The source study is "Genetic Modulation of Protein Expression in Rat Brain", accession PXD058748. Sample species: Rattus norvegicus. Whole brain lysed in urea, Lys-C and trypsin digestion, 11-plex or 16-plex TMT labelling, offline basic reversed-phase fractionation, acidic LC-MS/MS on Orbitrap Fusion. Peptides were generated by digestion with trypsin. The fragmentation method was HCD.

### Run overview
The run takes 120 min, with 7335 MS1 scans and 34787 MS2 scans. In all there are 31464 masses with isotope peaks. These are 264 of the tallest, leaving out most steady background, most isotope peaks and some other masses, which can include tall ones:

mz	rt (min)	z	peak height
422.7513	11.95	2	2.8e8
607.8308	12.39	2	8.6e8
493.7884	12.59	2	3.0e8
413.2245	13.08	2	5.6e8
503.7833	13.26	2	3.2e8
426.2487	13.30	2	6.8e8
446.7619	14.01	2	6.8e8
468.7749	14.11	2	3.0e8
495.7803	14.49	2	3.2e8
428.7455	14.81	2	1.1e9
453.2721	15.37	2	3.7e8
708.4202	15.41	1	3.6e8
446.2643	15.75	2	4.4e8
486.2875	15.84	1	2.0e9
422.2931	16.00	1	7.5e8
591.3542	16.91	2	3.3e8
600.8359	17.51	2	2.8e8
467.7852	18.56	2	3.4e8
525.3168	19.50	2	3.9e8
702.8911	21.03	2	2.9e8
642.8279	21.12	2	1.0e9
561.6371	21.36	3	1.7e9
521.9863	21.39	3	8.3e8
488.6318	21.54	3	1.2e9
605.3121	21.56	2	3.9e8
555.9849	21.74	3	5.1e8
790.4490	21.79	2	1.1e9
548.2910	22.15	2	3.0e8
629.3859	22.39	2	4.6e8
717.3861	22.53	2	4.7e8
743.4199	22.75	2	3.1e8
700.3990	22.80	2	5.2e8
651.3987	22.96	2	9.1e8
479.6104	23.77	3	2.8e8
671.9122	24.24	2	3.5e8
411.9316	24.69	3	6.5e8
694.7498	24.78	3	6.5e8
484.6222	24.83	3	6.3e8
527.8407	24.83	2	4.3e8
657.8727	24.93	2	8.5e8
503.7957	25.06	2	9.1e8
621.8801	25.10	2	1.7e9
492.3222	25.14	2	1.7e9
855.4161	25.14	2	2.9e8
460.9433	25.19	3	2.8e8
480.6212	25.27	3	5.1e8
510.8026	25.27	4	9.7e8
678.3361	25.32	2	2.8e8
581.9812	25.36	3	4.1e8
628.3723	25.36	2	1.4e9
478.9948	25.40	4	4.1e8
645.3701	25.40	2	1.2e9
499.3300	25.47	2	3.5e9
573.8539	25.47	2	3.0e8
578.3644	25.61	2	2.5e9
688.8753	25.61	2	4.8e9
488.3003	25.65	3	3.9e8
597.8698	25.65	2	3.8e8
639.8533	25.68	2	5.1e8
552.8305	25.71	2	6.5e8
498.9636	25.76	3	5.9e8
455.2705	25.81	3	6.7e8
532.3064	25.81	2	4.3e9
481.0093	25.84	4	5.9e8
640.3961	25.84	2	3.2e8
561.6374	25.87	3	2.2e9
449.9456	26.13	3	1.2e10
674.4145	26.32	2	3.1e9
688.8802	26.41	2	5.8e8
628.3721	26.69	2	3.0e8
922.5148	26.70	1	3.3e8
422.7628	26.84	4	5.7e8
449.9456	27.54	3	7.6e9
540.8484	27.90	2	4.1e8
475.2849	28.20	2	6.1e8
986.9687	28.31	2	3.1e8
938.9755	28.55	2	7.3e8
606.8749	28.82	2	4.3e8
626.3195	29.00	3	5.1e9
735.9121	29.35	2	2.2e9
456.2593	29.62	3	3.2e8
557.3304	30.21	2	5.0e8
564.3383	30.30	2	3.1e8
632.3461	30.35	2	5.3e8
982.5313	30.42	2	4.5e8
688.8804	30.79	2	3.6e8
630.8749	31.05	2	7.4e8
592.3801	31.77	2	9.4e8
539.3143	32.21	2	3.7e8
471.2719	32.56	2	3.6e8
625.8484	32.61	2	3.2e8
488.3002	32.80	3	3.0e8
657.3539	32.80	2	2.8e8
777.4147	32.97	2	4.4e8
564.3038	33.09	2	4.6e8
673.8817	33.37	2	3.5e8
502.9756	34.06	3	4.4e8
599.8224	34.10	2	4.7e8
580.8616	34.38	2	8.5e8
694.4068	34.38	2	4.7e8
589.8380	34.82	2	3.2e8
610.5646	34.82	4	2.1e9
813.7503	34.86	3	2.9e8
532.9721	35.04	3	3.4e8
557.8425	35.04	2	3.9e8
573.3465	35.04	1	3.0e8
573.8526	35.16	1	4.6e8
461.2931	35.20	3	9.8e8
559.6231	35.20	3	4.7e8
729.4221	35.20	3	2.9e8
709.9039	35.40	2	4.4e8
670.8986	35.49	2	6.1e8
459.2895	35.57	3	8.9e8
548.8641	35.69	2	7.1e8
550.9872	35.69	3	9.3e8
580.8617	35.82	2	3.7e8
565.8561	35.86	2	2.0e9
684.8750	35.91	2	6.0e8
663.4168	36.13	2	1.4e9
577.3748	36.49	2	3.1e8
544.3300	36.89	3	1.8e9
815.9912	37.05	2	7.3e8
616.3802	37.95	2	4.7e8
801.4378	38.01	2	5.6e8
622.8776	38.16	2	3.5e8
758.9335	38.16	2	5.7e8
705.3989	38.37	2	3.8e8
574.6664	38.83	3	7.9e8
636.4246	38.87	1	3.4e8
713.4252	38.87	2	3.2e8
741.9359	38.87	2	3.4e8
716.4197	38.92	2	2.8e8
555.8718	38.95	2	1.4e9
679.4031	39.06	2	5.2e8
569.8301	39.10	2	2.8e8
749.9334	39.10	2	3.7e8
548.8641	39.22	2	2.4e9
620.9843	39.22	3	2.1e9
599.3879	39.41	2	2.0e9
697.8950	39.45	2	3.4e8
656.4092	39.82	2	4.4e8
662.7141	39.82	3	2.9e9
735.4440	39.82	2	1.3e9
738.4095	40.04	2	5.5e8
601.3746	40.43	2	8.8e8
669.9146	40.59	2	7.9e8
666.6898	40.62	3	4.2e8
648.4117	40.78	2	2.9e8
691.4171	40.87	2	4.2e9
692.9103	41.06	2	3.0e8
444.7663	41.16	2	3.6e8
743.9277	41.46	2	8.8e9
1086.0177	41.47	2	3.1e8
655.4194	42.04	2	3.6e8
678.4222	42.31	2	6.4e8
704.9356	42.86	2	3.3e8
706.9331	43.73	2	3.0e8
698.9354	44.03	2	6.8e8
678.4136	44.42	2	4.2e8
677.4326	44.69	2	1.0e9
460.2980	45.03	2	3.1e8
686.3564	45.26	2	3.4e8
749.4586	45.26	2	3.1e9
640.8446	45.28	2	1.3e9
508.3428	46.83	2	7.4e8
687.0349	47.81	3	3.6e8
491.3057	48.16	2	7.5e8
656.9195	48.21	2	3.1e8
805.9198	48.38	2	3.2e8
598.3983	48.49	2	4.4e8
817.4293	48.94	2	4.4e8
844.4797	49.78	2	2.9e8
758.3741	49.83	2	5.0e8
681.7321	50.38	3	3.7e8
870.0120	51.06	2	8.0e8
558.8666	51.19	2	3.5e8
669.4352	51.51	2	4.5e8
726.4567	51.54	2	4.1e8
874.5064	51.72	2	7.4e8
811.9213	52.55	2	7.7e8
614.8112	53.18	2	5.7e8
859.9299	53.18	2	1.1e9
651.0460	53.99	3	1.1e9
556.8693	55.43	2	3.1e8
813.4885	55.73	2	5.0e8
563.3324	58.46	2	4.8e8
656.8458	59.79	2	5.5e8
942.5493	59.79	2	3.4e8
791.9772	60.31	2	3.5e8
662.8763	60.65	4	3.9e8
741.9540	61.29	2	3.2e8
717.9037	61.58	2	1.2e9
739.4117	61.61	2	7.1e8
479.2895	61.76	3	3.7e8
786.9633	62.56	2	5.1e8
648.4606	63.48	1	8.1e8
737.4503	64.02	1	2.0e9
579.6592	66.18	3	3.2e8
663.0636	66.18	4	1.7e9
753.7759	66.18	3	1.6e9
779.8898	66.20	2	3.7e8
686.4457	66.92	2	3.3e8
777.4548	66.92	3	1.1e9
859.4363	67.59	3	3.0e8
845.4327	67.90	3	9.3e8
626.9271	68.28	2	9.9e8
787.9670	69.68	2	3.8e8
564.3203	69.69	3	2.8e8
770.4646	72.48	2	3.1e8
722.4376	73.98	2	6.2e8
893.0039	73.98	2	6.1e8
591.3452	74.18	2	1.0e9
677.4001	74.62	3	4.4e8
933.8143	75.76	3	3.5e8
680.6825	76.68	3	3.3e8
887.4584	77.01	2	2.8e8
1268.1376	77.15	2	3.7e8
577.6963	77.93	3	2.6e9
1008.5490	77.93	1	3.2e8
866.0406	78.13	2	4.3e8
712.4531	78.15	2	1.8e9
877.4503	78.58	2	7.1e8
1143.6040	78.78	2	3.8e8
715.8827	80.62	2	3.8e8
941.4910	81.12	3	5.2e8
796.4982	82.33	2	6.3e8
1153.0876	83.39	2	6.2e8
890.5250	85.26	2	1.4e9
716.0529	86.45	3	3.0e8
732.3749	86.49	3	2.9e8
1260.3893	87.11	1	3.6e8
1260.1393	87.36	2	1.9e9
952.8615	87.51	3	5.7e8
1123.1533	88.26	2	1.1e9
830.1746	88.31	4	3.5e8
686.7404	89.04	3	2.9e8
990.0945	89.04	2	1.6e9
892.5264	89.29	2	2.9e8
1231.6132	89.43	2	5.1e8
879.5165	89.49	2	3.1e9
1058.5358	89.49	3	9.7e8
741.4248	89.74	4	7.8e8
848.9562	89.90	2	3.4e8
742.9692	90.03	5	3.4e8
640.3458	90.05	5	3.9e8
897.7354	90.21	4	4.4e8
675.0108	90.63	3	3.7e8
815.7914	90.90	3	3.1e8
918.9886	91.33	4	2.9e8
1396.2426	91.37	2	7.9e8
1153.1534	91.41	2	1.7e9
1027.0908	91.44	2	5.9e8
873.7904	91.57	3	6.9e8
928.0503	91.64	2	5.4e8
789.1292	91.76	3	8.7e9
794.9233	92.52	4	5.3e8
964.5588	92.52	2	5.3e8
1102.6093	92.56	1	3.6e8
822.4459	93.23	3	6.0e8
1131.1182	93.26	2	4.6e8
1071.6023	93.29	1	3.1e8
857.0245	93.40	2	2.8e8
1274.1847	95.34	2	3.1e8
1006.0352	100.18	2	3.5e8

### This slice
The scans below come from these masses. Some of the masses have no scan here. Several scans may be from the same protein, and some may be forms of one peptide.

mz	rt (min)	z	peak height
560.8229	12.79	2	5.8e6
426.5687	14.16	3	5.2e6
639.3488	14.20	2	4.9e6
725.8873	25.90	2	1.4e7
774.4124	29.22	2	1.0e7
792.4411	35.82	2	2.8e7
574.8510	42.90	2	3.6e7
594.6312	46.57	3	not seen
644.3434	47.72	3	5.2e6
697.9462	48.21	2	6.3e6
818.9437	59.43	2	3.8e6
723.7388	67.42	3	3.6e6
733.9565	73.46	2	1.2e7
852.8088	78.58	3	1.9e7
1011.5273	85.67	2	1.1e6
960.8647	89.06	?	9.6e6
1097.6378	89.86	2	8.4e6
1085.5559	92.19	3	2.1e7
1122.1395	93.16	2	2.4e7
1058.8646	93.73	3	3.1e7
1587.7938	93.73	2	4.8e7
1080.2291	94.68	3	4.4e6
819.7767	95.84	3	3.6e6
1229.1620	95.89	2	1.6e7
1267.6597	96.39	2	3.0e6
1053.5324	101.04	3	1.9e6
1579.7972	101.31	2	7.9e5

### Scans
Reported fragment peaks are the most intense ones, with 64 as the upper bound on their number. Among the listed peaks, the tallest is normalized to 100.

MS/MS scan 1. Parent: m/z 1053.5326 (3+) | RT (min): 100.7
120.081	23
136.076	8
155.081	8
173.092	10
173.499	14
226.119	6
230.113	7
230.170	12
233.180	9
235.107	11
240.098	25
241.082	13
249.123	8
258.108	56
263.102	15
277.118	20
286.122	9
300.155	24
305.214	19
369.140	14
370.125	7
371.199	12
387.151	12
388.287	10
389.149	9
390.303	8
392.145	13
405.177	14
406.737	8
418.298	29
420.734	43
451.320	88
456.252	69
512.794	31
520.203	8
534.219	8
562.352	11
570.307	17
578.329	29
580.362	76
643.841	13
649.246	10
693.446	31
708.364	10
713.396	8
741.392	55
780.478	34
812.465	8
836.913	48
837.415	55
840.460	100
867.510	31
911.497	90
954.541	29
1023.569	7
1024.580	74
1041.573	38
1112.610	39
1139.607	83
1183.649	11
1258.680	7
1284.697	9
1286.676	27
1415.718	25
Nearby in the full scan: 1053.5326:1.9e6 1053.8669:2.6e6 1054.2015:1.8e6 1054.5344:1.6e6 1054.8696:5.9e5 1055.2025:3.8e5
Assignment: [TMTpro]-LC[Carbamidomethyl]YVALDFEQEMATAASSSSLEK[TMTpro]
Estimated confidence: 0.99
Runners-up: nothing close
Source protein: Actin, cytoplasmic 2 (Actg1, P63259) (or a close relative)
Labelled peaks: 120.08 -> immonium F; 136.08 -> immonium Y; 155.08 -> int(AT-H2O); 173.09 -> int(AT); 230.11 -> int(AAS); 235.11 -> int(DF-CO); 240.10 -> int(EQ-H2O); 249.12 -> int(FE-CO); 258.11 -> int(EQ); 263.10 -> int(DF); 277.12 -> int(FE); 300.16 -> int(ALD); 305.21 -> cleaved tag; 369.14 -> int(EQE-H2O); 387.15 -> int(EQE); 389.15 -> int(QEM); 390.30 -> a1; 392.15 -> int(DFE); 405.18 -> int(FEQ); 418.30 -> b1; 451.32 -> y1; 520.20 -> int(DFEQ); 534.22 -> int(FEQE); 562.35 -> y2-H2O; 578.33 -> b2; 580.36 -> y2; 693.45 -> y3; 713.40 -> a3; 741.39 -> b3; 780.48 -> y4; 812.47 -> a4; 840.46 -> b4; 867.51 -> y5; 911.50 -> b5; 954.54 -> y6; 1023.57 -> y7-H2O; 1024.58 -> b6; 1041.57 -> y7; 1112.61 -> y8; 1139.61 -> b7; 1183.65 -> y9; 1258.68 -> a8; 1284.70 -> y10; 1286.68 -> b8; 1415.72 -> b9

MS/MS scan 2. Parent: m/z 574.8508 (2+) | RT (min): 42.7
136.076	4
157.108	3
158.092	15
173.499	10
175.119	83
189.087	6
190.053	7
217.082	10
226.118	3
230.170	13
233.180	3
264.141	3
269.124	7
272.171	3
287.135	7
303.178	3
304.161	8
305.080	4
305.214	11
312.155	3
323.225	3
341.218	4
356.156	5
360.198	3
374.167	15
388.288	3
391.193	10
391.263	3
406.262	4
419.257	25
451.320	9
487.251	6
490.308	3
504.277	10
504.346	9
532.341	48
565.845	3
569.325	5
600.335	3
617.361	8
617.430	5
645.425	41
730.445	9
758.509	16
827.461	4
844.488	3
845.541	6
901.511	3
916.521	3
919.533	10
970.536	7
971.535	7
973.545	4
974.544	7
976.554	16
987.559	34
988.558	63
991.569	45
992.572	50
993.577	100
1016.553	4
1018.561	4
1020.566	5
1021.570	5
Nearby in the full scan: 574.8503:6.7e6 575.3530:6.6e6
Assignment: [TMTpro]-NLLLSER
Estimated confidence: 0.99
Runners-up: nothing close
Source protein: Neural cell adhesion molecule L1-like protein (Chl1, M0RC17)
Labelled peaks: 157.11 -> y1-H2O; 158.09 -> y1-NH3; 175.12 -> y1; 287.14 -> y2-NH3; 304.16 -> y2; 305.21 -> cleaved tag; 374.17 -> y3-NH3; 391.19 -> y3; 391.26 -> a1; 419.26 -> b1; 487.25 -> y4-NH3; 504.28 -> y4; 504.35 -> a2; 532.34 -> b2; 565.85 -> p-H2O^2; 600.34 -> y5-NH3; 617.36 -> y5; 617.43 -> a3; 645.43 -> b3; 730.45 -> y6; 758.51 -> b4; 845.54 -> b5

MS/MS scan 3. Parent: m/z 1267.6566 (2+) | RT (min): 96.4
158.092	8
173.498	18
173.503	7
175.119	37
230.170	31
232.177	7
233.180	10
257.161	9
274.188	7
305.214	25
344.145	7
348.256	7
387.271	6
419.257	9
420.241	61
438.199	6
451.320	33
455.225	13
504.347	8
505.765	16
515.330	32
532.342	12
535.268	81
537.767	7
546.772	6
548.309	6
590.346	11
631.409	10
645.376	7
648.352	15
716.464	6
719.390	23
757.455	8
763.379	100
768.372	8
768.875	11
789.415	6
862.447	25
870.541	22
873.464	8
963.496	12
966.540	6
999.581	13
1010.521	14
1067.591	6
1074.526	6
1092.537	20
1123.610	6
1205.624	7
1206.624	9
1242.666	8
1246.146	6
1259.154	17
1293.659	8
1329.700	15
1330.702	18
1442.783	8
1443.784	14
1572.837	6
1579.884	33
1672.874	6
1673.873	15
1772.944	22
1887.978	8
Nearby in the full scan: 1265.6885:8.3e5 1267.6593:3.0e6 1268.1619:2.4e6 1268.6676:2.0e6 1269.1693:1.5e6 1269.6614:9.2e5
Assignment: [TMTpro]-DDLDVTELSNEELLEQLVR
Estimated confidence: 0.99
Runners-up: nothing close
Source protein: Lamina-associated polypeptide 2, isoform beta (Tmpo, Q62733)
Labelled peaks: 158.09 -> y1-NH3; 175.12 -> y1; 257.16 -> y2-NH3; 274.19 -> y2; 305.21 -> cleaved tag; 344.15 -> int(DLD); 387.27 -> y3; 420.24 -> b1; 515.33 -> y4; 535.27 -> b2; 648.35 -> b3; 757.46 -> y6; 763.38 -> b4; 862.45 -> b5; 870.54 -> y7; 963.50 -> b6; 999.58 -> y8; 1074.53 -> b7-H2O; 1092.54 -> b7; 1205.62 -> b8; 1206.62 -> b8 isotope; 1242.67 -> y10; 1259.15 -> p-NH3^2; 1329.70 -> y11; 1330.70 -> y11 isotope; 1442.78 -> y12; 1443.78 -> y12 isotope; 1672.87 -> y14

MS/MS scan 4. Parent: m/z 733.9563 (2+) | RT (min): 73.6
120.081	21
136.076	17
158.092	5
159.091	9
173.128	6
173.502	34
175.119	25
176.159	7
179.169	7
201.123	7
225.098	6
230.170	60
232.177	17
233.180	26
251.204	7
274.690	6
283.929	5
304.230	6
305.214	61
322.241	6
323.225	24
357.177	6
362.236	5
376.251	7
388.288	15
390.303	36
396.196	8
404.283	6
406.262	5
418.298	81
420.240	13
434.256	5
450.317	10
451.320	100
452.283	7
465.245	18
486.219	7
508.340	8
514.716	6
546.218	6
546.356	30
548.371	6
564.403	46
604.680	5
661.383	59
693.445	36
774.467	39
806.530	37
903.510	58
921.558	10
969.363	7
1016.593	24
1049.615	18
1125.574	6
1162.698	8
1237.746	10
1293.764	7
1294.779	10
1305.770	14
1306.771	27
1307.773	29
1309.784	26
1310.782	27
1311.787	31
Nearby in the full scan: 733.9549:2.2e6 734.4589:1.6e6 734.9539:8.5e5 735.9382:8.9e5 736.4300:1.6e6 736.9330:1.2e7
Assignment: [TMTpro]-LQDLELK[TMTpro]
Estimated confidence: 0.98
Runners-up: nothing close
Source protein: Vigilin (Hdlbp, Q9Z1A6) (or a close relative)
Labelled peaks: 305.21 -> cleaved tag; 357.18 -> int(QDL); 390.30 -> a1; 418.30 -> b1; 451.32 -> y1; 486.22 -> int(QDLE); 546.36 -> b2; 564.40 -> y2; 661.38 -> b3; 693.45 -> y3; 774.47 -> b4; 806.53 -> y4; 903.51 -> b5; 921.56 -> y5; 1016.59 -> b6; 1049.62 -> y6

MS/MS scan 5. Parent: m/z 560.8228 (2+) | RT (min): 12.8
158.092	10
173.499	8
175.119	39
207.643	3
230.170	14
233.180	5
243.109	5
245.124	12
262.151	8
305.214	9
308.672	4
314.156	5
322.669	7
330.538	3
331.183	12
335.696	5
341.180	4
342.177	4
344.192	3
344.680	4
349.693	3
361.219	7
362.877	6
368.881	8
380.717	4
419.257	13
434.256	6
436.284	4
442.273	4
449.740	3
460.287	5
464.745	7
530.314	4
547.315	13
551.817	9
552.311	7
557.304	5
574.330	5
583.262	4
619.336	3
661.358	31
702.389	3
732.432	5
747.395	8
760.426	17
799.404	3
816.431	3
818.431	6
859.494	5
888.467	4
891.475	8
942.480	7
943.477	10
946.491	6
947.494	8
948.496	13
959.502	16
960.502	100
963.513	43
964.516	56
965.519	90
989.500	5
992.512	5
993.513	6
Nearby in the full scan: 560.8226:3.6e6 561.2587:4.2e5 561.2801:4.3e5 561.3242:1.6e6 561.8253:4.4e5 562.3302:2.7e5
Assignment: [TMTpro]-NQNVVSR
Estimated confidence: 0.99
Runners-up: nothing close
Source protein: Coagulation factor XII (F12, D3ZTE0)
Labelled peaks: 158.09 -> y1-NH3; 175.12 -> y1; 245.12 -> y2-NH3; 262.15 -> y2; 305.21 -> cleaved tag; 342.18 -> int(QNV); 344.19 -> y3-NH3; 361.22 -> y3; 419.26 -> b1; 442.27 -> y4-H2O; 460.29 -> y4; 547.32 -> b2; 551.82 -> p-H2O^2; 552.31 -> p-NH3^2; 557.30 -> y5-NH3; 574.33 -> y5; 661.36 -> b3; 702.39 -> y6; 732.43 -> a4; 760.43 -> b4; 859.49 -> b5

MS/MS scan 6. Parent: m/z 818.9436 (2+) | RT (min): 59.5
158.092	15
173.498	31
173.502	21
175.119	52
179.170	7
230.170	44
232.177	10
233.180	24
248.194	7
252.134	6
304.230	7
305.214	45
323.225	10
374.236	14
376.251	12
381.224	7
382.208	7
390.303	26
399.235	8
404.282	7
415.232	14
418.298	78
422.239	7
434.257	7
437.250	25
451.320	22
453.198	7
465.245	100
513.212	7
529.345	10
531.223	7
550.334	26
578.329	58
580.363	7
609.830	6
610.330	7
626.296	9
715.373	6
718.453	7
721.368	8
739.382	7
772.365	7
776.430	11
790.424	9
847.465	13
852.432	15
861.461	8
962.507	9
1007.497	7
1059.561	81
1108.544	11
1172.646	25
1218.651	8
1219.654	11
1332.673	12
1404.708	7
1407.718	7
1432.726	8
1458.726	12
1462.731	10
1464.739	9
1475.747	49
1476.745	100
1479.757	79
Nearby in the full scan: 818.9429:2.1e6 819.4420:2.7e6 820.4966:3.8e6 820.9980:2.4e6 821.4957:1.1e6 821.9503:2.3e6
Assignment: [TMTpro]-C[Carbamidomethyl]LPTAC[Carbamidomethyl]TIQLR
Estimated confidence: 0.99
Runners-up: nothing close
Source protein: von Willebrand factor (Vwf, F1M957)
Labelled peaks: 158.09 -> y1-NH3; 175.12 -> y1; 305.21 -> cleaved tag; 399.24 -> y3-NH3; 437.25 -> a1; 465.25 -> b1; 529.35 -> y4; 531.22 -> int(PTAC[Carbamidomethyl]T); 550.33 -> a2; 578.33 -> b2; 776.43 -> b4; 790.42 -> y6; 847.47 -> b5; 861.46 -> y7; 962.51 -> y8; 1007.50 -> b6; 1059.56 -> y9; 1108.54 -> b7; 1172.65 -> y10

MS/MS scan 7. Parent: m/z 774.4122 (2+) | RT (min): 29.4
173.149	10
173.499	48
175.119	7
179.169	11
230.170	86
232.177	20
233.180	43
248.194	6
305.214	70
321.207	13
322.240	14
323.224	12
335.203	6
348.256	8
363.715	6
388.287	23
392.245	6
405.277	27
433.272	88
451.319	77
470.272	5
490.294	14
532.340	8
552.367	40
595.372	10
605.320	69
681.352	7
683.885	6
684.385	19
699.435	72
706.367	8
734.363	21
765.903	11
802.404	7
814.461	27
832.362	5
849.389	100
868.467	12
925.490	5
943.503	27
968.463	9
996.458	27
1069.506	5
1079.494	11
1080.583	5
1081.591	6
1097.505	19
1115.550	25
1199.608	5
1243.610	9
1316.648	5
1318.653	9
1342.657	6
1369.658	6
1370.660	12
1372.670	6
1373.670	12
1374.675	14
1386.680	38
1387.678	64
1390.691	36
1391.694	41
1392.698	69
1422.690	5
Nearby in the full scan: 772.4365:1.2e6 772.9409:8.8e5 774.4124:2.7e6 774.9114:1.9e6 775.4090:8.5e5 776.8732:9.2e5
Assignment: [TMTpro]-QGDEDFTK[TMTpro]
Estimated confidence: 0.99
Runners-up: nothing close
Source protein: Family with sequence similarity 114, member A2 (Fam114a2, A0ABK0LAK6)
Labelled peaks: 305.21 -> cleaved tag; 405.28 -> a1; 433.27 -> b1; 451.32 -> y1; 490.29 -> b2; 552.37 -> y2; 605.32 -> b3; 699.44 -> y3; 706.37 -> a4; 734.36 -> b4; 765.90 -> p-NH3^2; 814.46 -> y4; 832.36 -> b5-NH3; 849.39 -> b5; 925.49 -> y5-H2O; 943.50 -> y5; 968.46 -> a6; 996.46 -> b6; 1069.51 -> a7; 1079.49 -> b7-H2O; 1097.51 -> b7; 1115.55 -> y7

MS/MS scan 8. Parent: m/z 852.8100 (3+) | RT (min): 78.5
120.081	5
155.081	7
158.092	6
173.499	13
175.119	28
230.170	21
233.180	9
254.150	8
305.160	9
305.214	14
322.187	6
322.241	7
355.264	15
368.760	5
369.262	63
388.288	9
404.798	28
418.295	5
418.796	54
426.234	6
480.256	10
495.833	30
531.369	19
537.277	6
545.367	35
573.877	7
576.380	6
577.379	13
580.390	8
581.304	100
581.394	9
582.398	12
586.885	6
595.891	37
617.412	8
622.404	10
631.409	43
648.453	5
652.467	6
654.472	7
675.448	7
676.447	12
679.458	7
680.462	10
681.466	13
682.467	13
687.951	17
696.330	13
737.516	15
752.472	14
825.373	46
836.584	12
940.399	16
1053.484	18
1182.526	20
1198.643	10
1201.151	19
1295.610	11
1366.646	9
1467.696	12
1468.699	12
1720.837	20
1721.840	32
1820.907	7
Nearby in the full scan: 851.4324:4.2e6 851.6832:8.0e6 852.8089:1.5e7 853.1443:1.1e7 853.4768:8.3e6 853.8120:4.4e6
Assignment: [TMTpro]-K[TMTpro]VPGVTAIELDEDTGTFR
Estimated confidence: 0.99
Runners-up: nothing close
Source protein: RNA-binding protein FXR1 (Fxr1, Q5XI81)
Labelled peaks: 120.08 -> immonium F; 155.08 -> int(PG); 158.09 -> y1-NH3; 175.12 -> y1; 254.15 -> int(VPG); 305.16 -> y2-NH3; 305.21 -> cleaved tag; 322.19 -> y2; 369.26 -> b1^2; 418.80 -> b2^2; 426.23 -> int(PGVTA); 480.26 -> y4; 495.83 -> b4^2; 545.37 -> b5^2; 581.30 -> y5; 586.89 -> b6-H2O^2; 595.89 -> b6^2; 622.40 -> b7-H2O^2; 631.41 -> b7^2; 687.95 -> b8^2; 696.33 -> y6; 737.52 -> b1; 752.47 -> b9^2; 825.37 -> y7; 836.58 -> b2; 940.40 -> y8; 1053.48 -> y9; 1182.53 -> y10; 1295.61 -> y11; 1366.65 -> y12; 1467.70 -> y13; 1468.70 -> y13 isotope; 1720.84 -> y16; 1721.84 -> y16 isotope

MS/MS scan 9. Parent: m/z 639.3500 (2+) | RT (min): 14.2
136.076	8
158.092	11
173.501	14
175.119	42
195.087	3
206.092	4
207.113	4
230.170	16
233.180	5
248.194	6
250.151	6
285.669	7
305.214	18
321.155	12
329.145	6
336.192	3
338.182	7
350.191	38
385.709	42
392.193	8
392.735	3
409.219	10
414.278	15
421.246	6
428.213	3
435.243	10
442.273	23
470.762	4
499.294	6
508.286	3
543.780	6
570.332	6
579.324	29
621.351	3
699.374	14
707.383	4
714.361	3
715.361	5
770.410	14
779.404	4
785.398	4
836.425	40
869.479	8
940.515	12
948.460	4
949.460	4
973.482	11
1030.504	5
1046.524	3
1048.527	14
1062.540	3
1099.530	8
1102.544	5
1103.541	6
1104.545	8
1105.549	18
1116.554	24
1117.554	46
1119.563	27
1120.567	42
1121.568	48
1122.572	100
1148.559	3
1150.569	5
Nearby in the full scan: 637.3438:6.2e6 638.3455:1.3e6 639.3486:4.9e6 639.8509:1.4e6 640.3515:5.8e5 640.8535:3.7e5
Assignment: [TMTpro]-HGAEAVAYR
Estimated confidence: 0.99
Runners-up: nothing close
Source protein: Centrosomal protein 170B (Cep170b, D4A1G8)
Labelled peaks: 136.08 -> immonium Y; 158.09 -> y1-NH3; 175.12 -> y1; 305.21 -> cleaved tag; 321.16 -> y2-NH3; 329.15 -> int(GAEA); 338.18 -> y2; 350.19 -> b4^2; 385.71 -> b5^2; 392.19 -> y3-NH3; 409.22 -> y3; 414.28 -> a1; 435.24 -> b6^2; 442.27 -> b1; 470.76 -> b7^2; 499.29 -> b2; 508.29 -> y4; 570.33 -> b3; 579.32 -> y5; 699.37 -> b4; 770.41 -> b5; 779.40 -> y7; 836.43 -> y8; 869.48 -> b6; 940.52 -> b7

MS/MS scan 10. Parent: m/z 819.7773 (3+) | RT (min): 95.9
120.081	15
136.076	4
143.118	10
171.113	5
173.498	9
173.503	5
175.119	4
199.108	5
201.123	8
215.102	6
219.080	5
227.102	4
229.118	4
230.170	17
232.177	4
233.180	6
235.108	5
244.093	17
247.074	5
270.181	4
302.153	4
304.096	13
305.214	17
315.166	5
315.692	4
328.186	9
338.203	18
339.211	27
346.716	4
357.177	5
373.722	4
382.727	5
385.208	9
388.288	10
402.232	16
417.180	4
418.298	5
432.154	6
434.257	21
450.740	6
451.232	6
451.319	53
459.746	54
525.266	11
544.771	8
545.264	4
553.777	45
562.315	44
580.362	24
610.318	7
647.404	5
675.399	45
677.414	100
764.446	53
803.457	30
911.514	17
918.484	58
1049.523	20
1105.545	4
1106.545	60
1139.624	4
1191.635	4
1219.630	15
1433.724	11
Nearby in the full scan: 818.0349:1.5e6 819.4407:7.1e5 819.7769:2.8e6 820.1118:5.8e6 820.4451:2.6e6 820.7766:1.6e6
Assignment: [TMTpro]-EQLQDMGLVDLFSPEK[TMTpro]
Estimated confidence: 0.99
Runners-up: nothing close
Source protein: Antithrombin-III (rCG_45963, A6ID68)
Labelled peaks: 120.08 -> immonium F; 143.12 -> int(GL-CO); 171.11 -> int(GL); 199.11 -> int(PE-CO); 201.12 -> int(DL-CO); 215.10 -> int(VD); 219.08 -> int(DM-CO); 227.10 -> int(PE); 229.12 -> int(DL); 235.11 -> int(FS); 244.09 -> int(QD); 247.07 -> int(DM); 270.18 -> int(GLV); 302.15 -> int(MGL); 304.10 -> int(DMG); 305.21 -> cleaved tag; 328.19 -> int(LVD); 339.21 -> y3^2; 357.18 -> int(LQD); 373.72 -> y4-H2O^2; 382.73 -> y4^2; 385.21 -> int(GLVD); 417.18 -> int(DMGL); 432.15 -> int(QDMG); 434.26 -> b1; 451.32 -> y1; 562.32 -> b2; 580.36 -> y2; 647.40 -> a3; 675.40 -> b3; 677.41 -> y3; 764.45 -> y4; 803.46 -> b4; 911.51 -> y5; 918.48 -> b5; 1049.52 -> b6; 1106.55 -> b7; 1139.62 -> y7; 1191.64 -> a8; 1219.63 -> b8; 1433.72 -> b10

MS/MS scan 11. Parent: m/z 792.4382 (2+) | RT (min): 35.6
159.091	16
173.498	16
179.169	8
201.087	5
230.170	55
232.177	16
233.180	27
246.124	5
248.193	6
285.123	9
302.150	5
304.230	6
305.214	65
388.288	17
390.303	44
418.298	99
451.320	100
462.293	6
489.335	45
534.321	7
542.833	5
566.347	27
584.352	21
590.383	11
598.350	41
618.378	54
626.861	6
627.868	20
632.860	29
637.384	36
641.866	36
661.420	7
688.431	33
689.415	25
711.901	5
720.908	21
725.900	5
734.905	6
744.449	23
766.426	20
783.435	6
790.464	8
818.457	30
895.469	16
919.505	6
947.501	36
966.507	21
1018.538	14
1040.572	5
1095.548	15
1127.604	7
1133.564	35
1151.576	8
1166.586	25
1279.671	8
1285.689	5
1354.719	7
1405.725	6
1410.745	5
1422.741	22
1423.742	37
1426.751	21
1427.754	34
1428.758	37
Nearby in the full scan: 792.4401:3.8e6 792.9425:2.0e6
Assignment: [TMTpro]-LAEAEEADK[TMTpro]
Estimated confidence: 0.99
Runners-up: nothing close
Source protein: Transferrin receptor protein 1 (Tfrc, Q99376)
Labelled peaks: 201.09 -> int(AE); 305.21 -> cleaved tag; 390.30 -> a1; 418.30 -> b1; 451.32 -> y1; 489.34 -> b2; 566.35 -> y2; 590.38 -> a3; 618.38 -> b3; 637.38 -> y3; 661.42 -> a4; 689.42 -> b4; 766.43 -> y4; 783.44 -> p-H2O^2; 790.46 -> a5; 818.46 -> b5; 895.47 -> y5; 919.51 -> a6; 947.50 -> b6; 966.51 -> y6; 1018.54 -> b7; 1095.55 -> y7; 1133.56 -> b8; 1166.59 -> y8

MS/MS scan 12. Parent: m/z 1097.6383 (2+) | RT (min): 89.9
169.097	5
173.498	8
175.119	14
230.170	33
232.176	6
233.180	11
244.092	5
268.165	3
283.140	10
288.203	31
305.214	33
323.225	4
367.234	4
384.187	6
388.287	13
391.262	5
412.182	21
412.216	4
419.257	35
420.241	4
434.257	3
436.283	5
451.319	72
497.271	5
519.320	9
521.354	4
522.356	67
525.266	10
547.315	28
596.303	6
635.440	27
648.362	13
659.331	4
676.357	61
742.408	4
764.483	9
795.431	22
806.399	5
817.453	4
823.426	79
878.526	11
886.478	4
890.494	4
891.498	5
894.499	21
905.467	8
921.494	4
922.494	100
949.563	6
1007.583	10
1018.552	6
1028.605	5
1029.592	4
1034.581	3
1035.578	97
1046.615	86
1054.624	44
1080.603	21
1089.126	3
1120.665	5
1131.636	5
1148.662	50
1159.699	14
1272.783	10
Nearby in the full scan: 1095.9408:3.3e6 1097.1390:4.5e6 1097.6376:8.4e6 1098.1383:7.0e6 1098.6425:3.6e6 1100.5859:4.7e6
Assignment: [TMTpro]-NQEFVLLPANEIAK[TMTpro]
Estimated confidence: 0.99
Runners-up: nothing close
Source protein: Kelch-like family member 5 (Klhl5, Q1EG90)
Labelled peaks: 169.10 -> int(PA); 244.09 -> int(NE); 283.14 -> int(PAN); 305.21 -> cleaved tag; 391.26 -> a1; 412.18 -> int(PANE); 419.26 -> b1; 451.32 -> y1; 519.32 -> a2; 522.36 -> y2; 525.27 -> int(PANEI); 547.32 -> b2; 596.30 -> int(PANEIA); 635.44 -> y3; 648.36 -> a3; 659.33 -> b3-NH3; 676.36 -> b3; 764.48 -> y4; 795.43 -> a4; 806.40 -> b4-NH3; 823.43 -> b4; 878.53 -> y5; 894.50 -> a5; 905.47 -> b5-NH3; 922.49 -> b5; 949.56 -> y6; 1007.58 -> a6; 1018.55 -> b6-NH3; 1028.61 -> y7-H2O; 1029.59 -> y7-NH3; 1035.58 -> b6; 1046.62 -> y7; 1089.13 -> p-NH3^2; 1120.67 -> a7; 1131.64 -> b7-NH3; 1148.66 -> b7; 1159.70 -> y8; 1272.78 -> y9

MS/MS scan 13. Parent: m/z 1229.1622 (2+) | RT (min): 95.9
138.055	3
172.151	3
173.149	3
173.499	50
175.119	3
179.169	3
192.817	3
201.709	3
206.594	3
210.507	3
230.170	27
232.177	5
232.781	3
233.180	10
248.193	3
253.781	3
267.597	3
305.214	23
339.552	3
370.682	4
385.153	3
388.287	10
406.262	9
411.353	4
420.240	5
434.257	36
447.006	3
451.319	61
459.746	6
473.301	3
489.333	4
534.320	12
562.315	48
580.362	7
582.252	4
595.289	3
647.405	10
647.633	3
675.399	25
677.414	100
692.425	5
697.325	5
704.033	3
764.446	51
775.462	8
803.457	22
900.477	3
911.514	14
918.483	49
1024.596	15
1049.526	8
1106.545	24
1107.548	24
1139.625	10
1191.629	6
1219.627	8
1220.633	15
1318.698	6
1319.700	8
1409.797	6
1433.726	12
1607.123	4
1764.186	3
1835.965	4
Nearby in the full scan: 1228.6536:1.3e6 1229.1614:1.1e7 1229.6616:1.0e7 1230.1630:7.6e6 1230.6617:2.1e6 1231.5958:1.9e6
Same neutral mass as scan 10, in a different charge state and at about the same time. Recurring here: that scan's b8, b10, y1, y2, y3, y4, y5 and y7.
Assignment: [TMTpro]-EQLQDMGLVDLFSPEK[TMTpro]
Estimated confidence: 0.99
Runners-up: nothing close
Source protein: Antithrombin-III (rCG_45963, A6ID68)
Labelled peaks: 305.21 -> cleaved tag; 406.26 -> a1; 434.26 -> b1; 451.32 -> y1; 534.32 -> a2; 562.32 -> b2; 580.36 -> y2; 647.41 -> a3; 675.40 -> b3; 677.41 -> y3; 764.45 -> y4; 775.46 -> a4; 803.46 -> b4; 900.48 -> b5-H2O; 911.51 -> y5; 918.48 -> b5; 1024.60 -> y6; 1049.53 -> b6; 1106.55 -> b7; 1107.55 -> b7 isotope; 1139.63 -> y7; 1191.63 -> a8; 1219.63 -> b8; 1318.70 -> b9; 1319.70 -> b9 isotope; 1433.73 -> b10

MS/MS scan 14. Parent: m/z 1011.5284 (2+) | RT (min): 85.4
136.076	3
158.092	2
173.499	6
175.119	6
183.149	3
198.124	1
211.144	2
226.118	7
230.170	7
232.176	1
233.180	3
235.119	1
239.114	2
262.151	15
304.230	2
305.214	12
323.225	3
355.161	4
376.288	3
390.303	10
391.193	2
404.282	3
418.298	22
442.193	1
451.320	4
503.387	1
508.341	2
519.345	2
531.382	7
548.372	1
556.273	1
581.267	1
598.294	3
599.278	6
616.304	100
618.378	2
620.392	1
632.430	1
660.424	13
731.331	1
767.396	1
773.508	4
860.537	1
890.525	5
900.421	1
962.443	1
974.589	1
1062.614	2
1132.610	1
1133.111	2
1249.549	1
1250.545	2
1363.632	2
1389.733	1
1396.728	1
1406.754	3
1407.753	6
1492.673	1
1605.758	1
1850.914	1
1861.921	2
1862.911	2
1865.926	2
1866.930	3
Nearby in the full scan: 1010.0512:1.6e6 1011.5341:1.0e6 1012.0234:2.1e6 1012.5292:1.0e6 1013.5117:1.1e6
Assignment: [TMTpro]-LLELSNSMVDPQESR
Estimated confidence: 0.99
Runners-up: nothing close
Source protein: GPRIN family member 3 (Gprin3, A0ABK0LZG4)
Labelled peaks: 158.09 -> y1-NH3; 175.12 -> y1; 198.12 -> int(PQ-CO); 226.12 -> int(PQ); 262.15 -> y2; 305.21 -> cleaved tag; 355.16 -> int(PQE); 390.30 -> a1; 391.19 -> y3; 418.30 -> b1; 442.19 -> int(PQES); 503.39 -> a2; 531.38 -> b2; 598.29 -> y5-H2O; 599.28 -> y5-NH3; 616.30 -> y5; 632.43 -> a3; 660.42 -> b3; 731.33 -> y6; 773.51 -> b4; 860.54 -> b5; 974.59 -> b6; 1249.55 -> y11; 1250.55 -> y11 isotope; 1389.73 -> b10-NH3; 1406.75 -> b10

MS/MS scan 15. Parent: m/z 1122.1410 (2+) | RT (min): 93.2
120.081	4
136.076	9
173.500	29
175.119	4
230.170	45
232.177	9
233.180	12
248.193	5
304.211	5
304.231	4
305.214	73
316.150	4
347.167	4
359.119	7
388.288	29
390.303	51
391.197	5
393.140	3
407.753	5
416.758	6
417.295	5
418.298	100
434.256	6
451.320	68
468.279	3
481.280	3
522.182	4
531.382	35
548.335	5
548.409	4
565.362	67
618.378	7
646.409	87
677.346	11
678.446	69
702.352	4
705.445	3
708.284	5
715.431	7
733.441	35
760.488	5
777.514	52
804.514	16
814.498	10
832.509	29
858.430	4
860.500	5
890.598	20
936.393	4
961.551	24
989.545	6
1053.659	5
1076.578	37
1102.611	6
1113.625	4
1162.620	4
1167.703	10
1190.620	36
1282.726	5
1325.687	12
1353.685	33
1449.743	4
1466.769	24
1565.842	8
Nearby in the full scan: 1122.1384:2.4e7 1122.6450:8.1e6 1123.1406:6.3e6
Assignment: [TMTpro]-ILDSVEDNYIVLNK[TMTpro]
Estimated confidence: 0.99
Runners-up: nothing close
Source protein: Tyrosine-protein kinase receptor (Insr, A0A9K3Y780)
Labelled peaks: 136.08 -> immonium Y; 305.21 -> cleaved tag; 316.15 -> int(LDS); 359.12 -> int(EDN); 390.30 -> a1; 391.20 -> int(NYI); 393.14 -> int(DNY); 418.30 -> b1; 451.32 -> y1; 522.18 -> int(EDNY); 531.38 -> b2; 548.34 -> y2-NH3; 565.36 -> y2; 646.41 -> b3; 678.45 -> y3; 705.45 -> a4; 715.43 -> b4-H2O; 733.44 -> b4; 760.49 -> y4-NH3; 777.51 -> y4; 804.51 -> a5; 814.50 -> b5-H2O; 832.51 -> b5; 890.60 -> y5; 961.55 -> b6; 1053.66 -> y6; 1076.58 -> b7; 1113.63 -> p-NH3^2; 1162.62 -> a8; 1167.70 -> y7; 1190.62 -> b8; 1282.73 -> y8; 1325.69 -> a9; 1353.69 -> b9; 1449.74 -> b10-NH3; 1466.77 -> b10; 1565.84 -> b11

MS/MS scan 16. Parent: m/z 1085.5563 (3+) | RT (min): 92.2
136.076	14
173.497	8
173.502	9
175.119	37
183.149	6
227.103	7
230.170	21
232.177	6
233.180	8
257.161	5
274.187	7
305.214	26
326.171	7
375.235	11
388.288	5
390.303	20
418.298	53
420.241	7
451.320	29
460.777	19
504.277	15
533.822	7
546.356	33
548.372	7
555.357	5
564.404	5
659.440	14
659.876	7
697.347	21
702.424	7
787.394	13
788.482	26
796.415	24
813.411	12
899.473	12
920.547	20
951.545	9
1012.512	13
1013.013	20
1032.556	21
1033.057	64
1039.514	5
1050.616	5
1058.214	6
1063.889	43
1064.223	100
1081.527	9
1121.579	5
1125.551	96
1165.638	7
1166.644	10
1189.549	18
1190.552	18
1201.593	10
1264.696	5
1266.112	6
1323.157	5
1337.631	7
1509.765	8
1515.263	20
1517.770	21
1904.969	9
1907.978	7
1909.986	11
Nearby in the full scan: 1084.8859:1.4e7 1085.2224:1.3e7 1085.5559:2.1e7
Assignment: [TMTpro]-LQLEYVDVVFANRPDSNTPM[Oxidation]EEIVR
Estimated confidence: 0.90
Runners-up: nothing close
Source protein: Voltage-gated potassium channel subunit beta-1 (Kcnab1, P63144)
Labelled peaks: 136.08 -> immonium Y; 175.12 -> y1; 257.16 -> y2-NH3; 274.19 -> y2; 305.21 -> cleaved tag; 390.30 -> a1; 418.30 -> b1; 546.36 -> b2; 659.44 -> b3; 788.48 -> b4; 951.55 -> b5; 1032.56 -> b15^2; 1050.62 -> b6; 1064.22 -> p-CH4SO^3; 1165.64 -> b7; 1166.64 -> b7 isotope

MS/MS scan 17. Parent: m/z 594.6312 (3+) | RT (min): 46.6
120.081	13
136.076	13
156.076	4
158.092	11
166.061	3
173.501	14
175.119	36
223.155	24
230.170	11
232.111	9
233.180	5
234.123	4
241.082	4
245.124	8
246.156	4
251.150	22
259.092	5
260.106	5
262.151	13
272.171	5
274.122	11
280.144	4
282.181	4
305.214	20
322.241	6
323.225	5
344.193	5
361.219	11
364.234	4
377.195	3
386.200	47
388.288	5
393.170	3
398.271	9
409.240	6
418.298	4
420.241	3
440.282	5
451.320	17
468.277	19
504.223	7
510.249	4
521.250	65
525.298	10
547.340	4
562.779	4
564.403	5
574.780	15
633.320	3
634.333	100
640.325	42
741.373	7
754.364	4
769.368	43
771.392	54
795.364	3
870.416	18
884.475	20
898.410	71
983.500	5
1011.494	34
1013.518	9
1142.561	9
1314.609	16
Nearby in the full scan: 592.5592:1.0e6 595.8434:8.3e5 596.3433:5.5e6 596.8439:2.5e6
Assignment: [TMTpro]-YGDEELHLC[Carbamidomethyl]VSR
Estimated confidence: 0.99
Runners-up: nothing close
Source protein: Tyrosine-protein kinase receptor (Insr, A0A9K3Y780)
Labelled peaks: 136.08 -> immonium Y; 158.09 -> y1-NH3; 175.12 -> y1; 223.16 -> int(LH-CO); 232.11 -> int(C[Carbamidomethyl]V-CO); 241.08 -> int(EE-H2O); 245.12 -> y2-NH3; 251.15 -> int(LH); 259.09 -> int(EE); 260.11 -> int(C[Carbamidomethyl]V); 262.15 -> y2; 274.12 -> int(LC[Carbamidomethyl]); 305.21 -> cleaved tag; 344.19 -> y3-NH3; 361.22 -> y3; 364.23 -> int(LHL); 377.20 -> y6-H2O^2; 386.20 -> y6^2; 440.28 -> a1; 468.28 -> b1; 504.22 -> y4-NH3; 510.25 -> int(HLC[Carbamidomethyl]V); 521.25 -> y4; 525.30 -> b2; 562.78 -> y9-H2O^2; 574.78 -> b7^2; 634.33 -> y5; 640.33 -> b3; 741.37 -> a4; 754.36 -> y6-NH3; 769.37 -> b4; 771.39 -> y6; 870.42 -> a5; 884.48 -> y7; 898.41 -> b5; 983.50 -> a6; 1011.49 -> b6; 1013.52 -> y8; 1142.56 -> y9; 1314.61 -> y11

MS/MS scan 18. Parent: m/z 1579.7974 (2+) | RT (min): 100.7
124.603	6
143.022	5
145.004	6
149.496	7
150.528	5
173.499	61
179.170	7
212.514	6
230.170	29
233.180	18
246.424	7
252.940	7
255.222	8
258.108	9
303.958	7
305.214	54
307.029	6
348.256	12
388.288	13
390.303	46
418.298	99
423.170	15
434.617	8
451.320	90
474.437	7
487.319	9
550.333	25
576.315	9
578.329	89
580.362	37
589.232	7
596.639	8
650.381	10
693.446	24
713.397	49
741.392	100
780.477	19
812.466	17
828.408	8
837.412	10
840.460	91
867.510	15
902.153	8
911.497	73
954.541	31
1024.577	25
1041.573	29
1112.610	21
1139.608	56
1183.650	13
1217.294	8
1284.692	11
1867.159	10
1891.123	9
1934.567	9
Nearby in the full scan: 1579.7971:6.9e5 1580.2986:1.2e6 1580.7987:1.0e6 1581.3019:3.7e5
The same neutral mass as scan 1, at another charge and at about the same time. Recurring here: that scan's y3, y4, y5, y6, y7, y8, y9 and y10.
Assignment: [TMTpro]-LC[Carbamidomethyl]YVALDFEQEMATAASSSSLEK[TMTpro]
Estimated confidence: 0.99
Runners-up: nothing close
Source protein: Actin, cytoplasmic 2 (Actg1, P63259) (or a close relative)
Labelled peaks: 258.11 -> int(EQ); 305.21 -> cleaved tag; 390.30 -> a1; 418.30 -> b1; 423.17 -> int(C[Carbamidomethyl]YV); 451.32 -> y1; 550.33 -> a2; 578.33 -> b2; 580.36 -> y2; 693.45 -> y3; 713.40 -> a3; 741.39 -> b3; 780.48 -> y4; 812.47 -> a4; 840.46 -> b4; 867.51 -> y5; 911.50 -> b5; 954.54 -> y6; 1024.58 -> b6; 1041.57 -> y7; 1112.61 -> y8; 1139.61 -> b7; 1183.65 -> y9; 1284.69 -> y10

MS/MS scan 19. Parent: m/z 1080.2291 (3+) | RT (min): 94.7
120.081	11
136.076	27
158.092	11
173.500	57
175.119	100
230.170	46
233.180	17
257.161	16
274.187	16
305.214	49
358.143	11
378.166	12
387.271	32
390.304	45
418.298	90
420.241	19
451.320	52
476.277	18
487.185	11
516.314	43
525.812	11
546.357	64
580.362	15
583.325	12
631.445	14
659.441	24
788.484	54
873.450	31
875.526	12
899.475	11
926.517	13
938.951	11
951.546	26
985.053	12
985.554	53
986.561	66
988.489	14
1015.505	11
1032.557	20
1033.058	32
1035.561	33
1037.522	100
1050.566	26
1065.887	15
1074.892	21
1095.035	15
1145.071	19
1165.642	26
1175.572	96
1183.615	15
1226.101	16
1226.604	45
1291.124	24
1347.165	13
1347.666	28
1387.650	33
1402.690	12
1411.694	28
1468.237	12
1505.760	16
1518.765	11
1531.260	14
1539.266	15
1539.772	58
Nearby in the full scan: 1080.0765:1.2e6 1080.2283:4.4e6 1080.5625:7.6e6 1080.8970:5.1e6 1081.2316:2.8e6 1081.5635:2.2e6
Relative to scan 16, this peptide measures about 15.98 Da lighter. Shared peaks include scan 16's b2, b3, b4, b5, b7, b15^2, y1 and y2.
Assignment: [TMTpro]-LQLEYVDVVFANRPDSNTPMEEIVR
Estimated confidence: 0.99
Runners-up: nothing close
Source protein: Voltage-gated potassium channel subunit beta-1 (Kcnab1, P63144)
Labelled peaks: 120.08 -> immonium F; 136.08 -> immonium Y; 158.09 -> y1-NH3; 175.12 -> y1; 257.16 -> y2-NH3; 274.19 -> y2; 305.21 -> cleaved tag; 358.14 -> int(PME); 378.17 -> int(YVD); 387.27 -> y3; 390.30 -> a1; 418.30 -> b1; 487.19 -> int(PMEE); 516.31 -> y4; 546.36 -> b2; 631.45 -> a3; 659.44 -> b3; 788.48 -> b4; 873.45 -> y7; 926.52 -> b13^2; 951.55 -> b5; 1032.56 -> b15^2; 1033.06 -> b15^2 isotope; 1037.52 -> y18^2; 1095.04 -> y19^2; 1165.64 -> b7; 1175.57 -> y10; 1183.62 -> b18^2; 1226.10 -> y21^2; 1226.60 -> y21^2 isotope; 1347.17 -> y23^2; 1347.67 -> y23^2 isotope; 1387.65 -> y12; 1402.69 -> y24-NH3^2

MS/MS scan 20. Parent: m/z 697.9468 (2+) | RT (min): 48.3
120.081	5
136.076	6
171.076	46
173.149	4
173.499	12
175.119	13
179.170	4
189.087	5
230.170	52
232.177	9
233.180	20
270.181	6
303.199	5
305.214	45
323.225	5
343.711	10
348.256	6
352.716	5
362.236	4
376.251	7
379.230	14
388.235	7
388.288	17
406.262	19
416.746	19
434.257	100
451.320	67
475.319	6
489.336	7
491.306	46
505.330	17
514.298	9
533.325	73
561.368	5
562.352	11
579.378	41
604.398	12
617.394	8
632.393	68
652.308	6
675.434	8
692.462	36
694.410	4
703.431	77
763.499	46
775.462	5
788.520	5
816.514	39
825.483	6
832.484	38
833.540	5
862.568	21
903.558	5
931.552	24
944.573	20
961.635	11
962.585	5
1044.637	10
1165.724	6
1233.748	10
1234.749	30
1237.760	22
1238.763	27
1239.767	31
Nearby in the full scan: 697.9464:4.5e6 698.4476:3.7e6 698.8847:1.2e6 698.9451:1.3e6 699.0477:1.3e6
Assignment: [TMTpro]-EVVALQK[TMTpro]
Estimated confidence: 0.99
Runners-up: nothing close
Source protein: A-kinase anchoring protein 9 (Akap9, A0A0G2K548)
Labelled peaks: 270.18 -> int(VVA); 305.21 -> cleaved tag; 406.26 -> a1; 434.26 -> b1; 451.32 -> y1; 505.33 -> a2; 533.33 -> b2; 561.37 -> y2-H2O; 562.35 -> y2-NH3; 579.38 -> y2; 604.40 -> a3; 632.39 -> b3; 675.43 -> y3-NH3; 692.46 -> y3; 703.43 -> b4; 763.50 -> y4; 788.52 -> a5; 816.51 -> b5; 862.57 -> y5; 944.57 -> b6; 961.64 -> y6

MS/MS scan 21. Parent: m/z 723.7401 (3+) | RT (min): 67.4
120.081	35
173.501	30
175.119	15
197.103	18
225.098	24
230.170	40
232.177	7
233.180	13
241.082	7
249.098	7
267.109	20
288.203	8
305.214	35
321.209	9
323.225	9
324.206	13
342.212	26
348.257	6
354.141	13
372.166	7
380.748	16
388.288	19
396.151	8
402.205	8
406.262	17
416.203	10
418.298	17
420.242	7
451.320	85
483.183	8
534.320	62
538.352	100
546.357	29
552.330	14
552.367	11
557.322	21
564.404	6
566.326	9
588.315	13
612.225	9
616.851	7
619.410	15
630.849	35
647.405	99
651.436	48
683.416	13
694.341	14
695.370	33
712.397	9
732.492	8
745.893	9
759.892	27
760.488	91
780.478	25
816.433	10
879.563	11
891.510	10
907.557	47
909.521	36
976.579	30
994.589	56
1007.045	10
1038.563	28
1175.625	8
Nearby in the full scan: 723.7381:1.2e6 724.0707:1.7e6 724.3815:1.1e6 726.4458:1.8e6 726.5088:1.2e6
Assignment: [TMTpro]-TQLLFSHEEELSK[TMTpro]
Estimated confidence: 0.99
Runners-up: nothing close
Source protein: A-kinase anchoring protein 9 (Akap9, A0A0G2K548)
Labelled peaks: 120.08 -> immonium F; 197.10 -> int(SH-CO); 225.10 -> int(SH); 249.10 -> int(HE-H2O); 267.11 -> int(HE); 305.21 -> cleaved tag; 354.14 -> int(SHE); 372.17 -> int(FSH); 396.15 -> int(HEE); 406.26 -> b1; 451.32 -> y1; 483.18 -> int(SHEE); 534.32 -> b2; 538.35 -> y2; 557.32 -> b7-H2O^2; 566.33 -> b7^2; 588.32 -> y7^2; 619.41 -> a3; 630.85 -> b8^2; 647.41 -> b3; 651.44 -> y3; 695.37 -> b9^2; 732.49 -> a4; 759.89 -> b10^2; 760.49 -> b4; 780.48 -> y4; 816.43 -> b11^2; 879.56 -> a5; 891.51 -> y5-H2O; 907.56 -> b5; 909.52 -> y5; 976.58 -> b6-H2O; 994.59 -> b6; 1038.56 -> y6; 1175.63 -> y7

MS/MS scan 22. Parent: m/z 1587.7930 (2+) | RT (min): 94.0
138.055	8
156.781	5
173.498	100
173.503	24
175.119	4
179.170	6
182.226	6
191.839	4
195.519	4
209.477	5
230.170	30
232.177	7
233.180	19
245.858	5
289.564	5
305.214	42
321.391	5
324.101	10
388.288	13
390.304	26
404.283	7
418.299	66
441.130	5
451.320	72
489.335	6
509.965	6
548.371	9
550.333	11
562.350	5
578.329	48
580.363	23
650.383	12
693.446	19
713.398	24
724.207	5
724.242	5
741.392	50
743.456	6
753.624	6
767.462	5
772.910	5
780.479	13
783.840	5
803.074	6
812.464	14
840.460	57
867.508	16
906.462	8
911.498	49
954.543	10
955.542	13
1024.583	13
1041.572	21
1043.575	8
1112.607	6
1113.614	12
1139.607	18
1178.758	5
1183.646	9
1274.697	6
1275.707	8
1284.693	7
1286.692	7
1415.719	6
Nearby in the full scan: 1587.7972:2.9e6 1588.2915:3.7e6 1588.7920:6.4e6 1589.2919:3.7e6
Compared with scan 18, this peptide measures about 15.99 Da heavier. The peaks in common include that scan's y3, y4, y5, y6, y7, y8, y9 and y10.
Assignment: [TMTpro]-LC[Carbamidomethyl]YVALDFEQEM[Oxidation]ATAASSSSLEK[TMTpro]
Estimated confidence: 0.99
Runners-up: nothing close
Source protein: Actin, cytoplasmic 2 (Actg1, P63259) (or a close relative)
Labelled peaks: 305.21 -> cleaved tag; 324.10 -> int(C[Carbamidomethyl]Y); 390.30 -> a1; 418.30 -> b1; 451.32 -> y1; 550.33 -> a2; 562.35 -> y2-H2O; 578.33 -> b2; 580.36 -> y2; 693.45 -> y3; 713.40 -> a3; 741.39 -> b3; 780.48 -> y4; 812.46 -> a4; 840.46 -> b4; 867.51 -> y5; 911.50 -> b5; 954.54 -> y6; 1024.58 -> b6; 1041.57 -> y7; 1112.61 -> y8; 1139.61 -> b7; 1183.65 -> y9; 1284.69 -> y10; 1415.72 -> b9

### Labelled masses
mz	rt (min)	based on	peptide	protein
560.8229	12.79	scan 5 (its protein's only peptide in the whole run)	[TMTpro]-NQNVVSR	F12 (rests on one peptide)
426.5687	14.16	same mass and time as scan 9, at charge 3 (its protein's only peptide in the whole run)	[TMTpro]-HGAEAVAYR	Cep170b (rests on one peptide)
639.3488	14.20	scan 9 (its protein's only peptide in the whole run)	[TMTpro]-HGAEAVAYR	Cep170b (rests on one peptide)
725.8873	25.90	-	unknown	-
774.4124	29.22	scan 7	[TMTpro]-QGDEDFTK[TMTpro]	Fam114a2
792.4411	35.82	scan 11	[TMTpro]-LAEAEEADK[TMTpro]	Tfrc
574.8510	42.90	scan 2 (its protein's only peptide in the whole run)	[TMTpro]-NLLLSER	Chl1 (rests on one peptide)
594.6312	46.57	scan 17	[TMTpro]-YGDEELHLC[Carbamidomethyl]VSR	Insr
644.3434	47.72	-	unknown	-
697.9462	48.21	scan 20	[TMTpro]-EVVALQK[TMTpro]	Akap9
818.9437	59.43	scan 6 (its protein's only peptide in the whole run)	[TMTpro]-C[Carbamidomethyl]LPTAC[Carbamidomethyl]TIQLR	Vwf (rests on one peptide)
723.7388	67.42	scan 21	[TMTpro]-TQLLFSHEEELSK[TMTpro]	Akap9
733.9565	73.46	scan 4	[TMTpro]-LQDLELK[TMTpro]	Hdlbp (or a close relative)
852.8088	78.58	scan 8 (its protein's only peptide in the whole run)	[TMTpro]-K[TMTpro]VPGVTAIELDEDTGTFR	Fxr1 (rests on one peptide)
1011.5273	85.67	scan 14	[TMTpro]-LLELSNSMVDPQESR	Gprin3
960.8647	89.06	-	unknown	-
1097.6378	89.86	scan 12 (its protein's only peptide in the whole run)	[TMTpro]-NQEFVLLPANEIAK[TMTpro]	Klhl5 (rests on one peptide)
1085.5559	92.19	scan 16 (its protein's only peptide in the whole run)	[TMTpro]-LQLEYVDVVFANRPDSNTPM[Oxidation]EEIVR	Kcnab1 (rests on one peptide)
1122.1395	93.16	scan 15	[TMTpro]-ILDSVEDNYIVLNK[TMTpro]	Insr
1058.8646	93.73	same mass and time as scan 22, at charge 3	[TMTpro]-LC[Carbamidomethyl]YVALDFEQEM[Oxidation]ATAASSSSLEK[TMTpro]	Actg1 (or a close relative)
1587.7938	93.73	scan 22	[TMTpro]-LC[Carbamidomethyl]YVALDFEQEM[Oxidation]ATAASSSSLEK[TMTpro]	Actg1 (or a close relative)
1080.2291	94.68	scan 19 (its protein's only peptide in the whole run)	[TMTpro]-LQLEYVDVVFANRPDSNTPMEEIVR	Kcnab1 (rests on one peptide)
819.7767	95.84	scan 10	[TMTpro]-EQLQDMGLVDLFSPEK[TMTpro]	Antithrombin-III (A6ID68)
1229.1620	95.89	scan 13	[TMTpro]-EQLQDMGLVDLFSPEK[TMTpro]	Antithrombin-III (A6ID68)
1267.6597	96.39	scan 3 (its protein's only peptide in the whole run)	[TMTpro]-DDLDVTELSNEELLEQLVR	Tmpo (rests on one peptide)
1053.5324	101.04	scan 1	[TMTpro]-LC[Carbamidomethyl]YVALDFEQEMATAASSSSLEK[TMTpro]	Actg1 (or a close relative)
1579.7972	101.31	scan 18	[TMTpro]-LC[Carbamidomethyl]YVALDFEQEMATAASSSSLEK[TMTpro]	Actg1 (or a close relative)

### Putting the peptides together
- Scans 15 and 17: 2 peptides of Tyrosine-protein kinase receptor (Insr, A0A9K3Y780). These scans cover residues 163-176 and 893-904 of its 1384 residues.
- Scans 20 and 21: 2 peptides of A-kinase anchoring protein 9 (Akap9, A0A0G2K548). These scans cover residues 607-619 and 2599-2605 of its 3847 residues.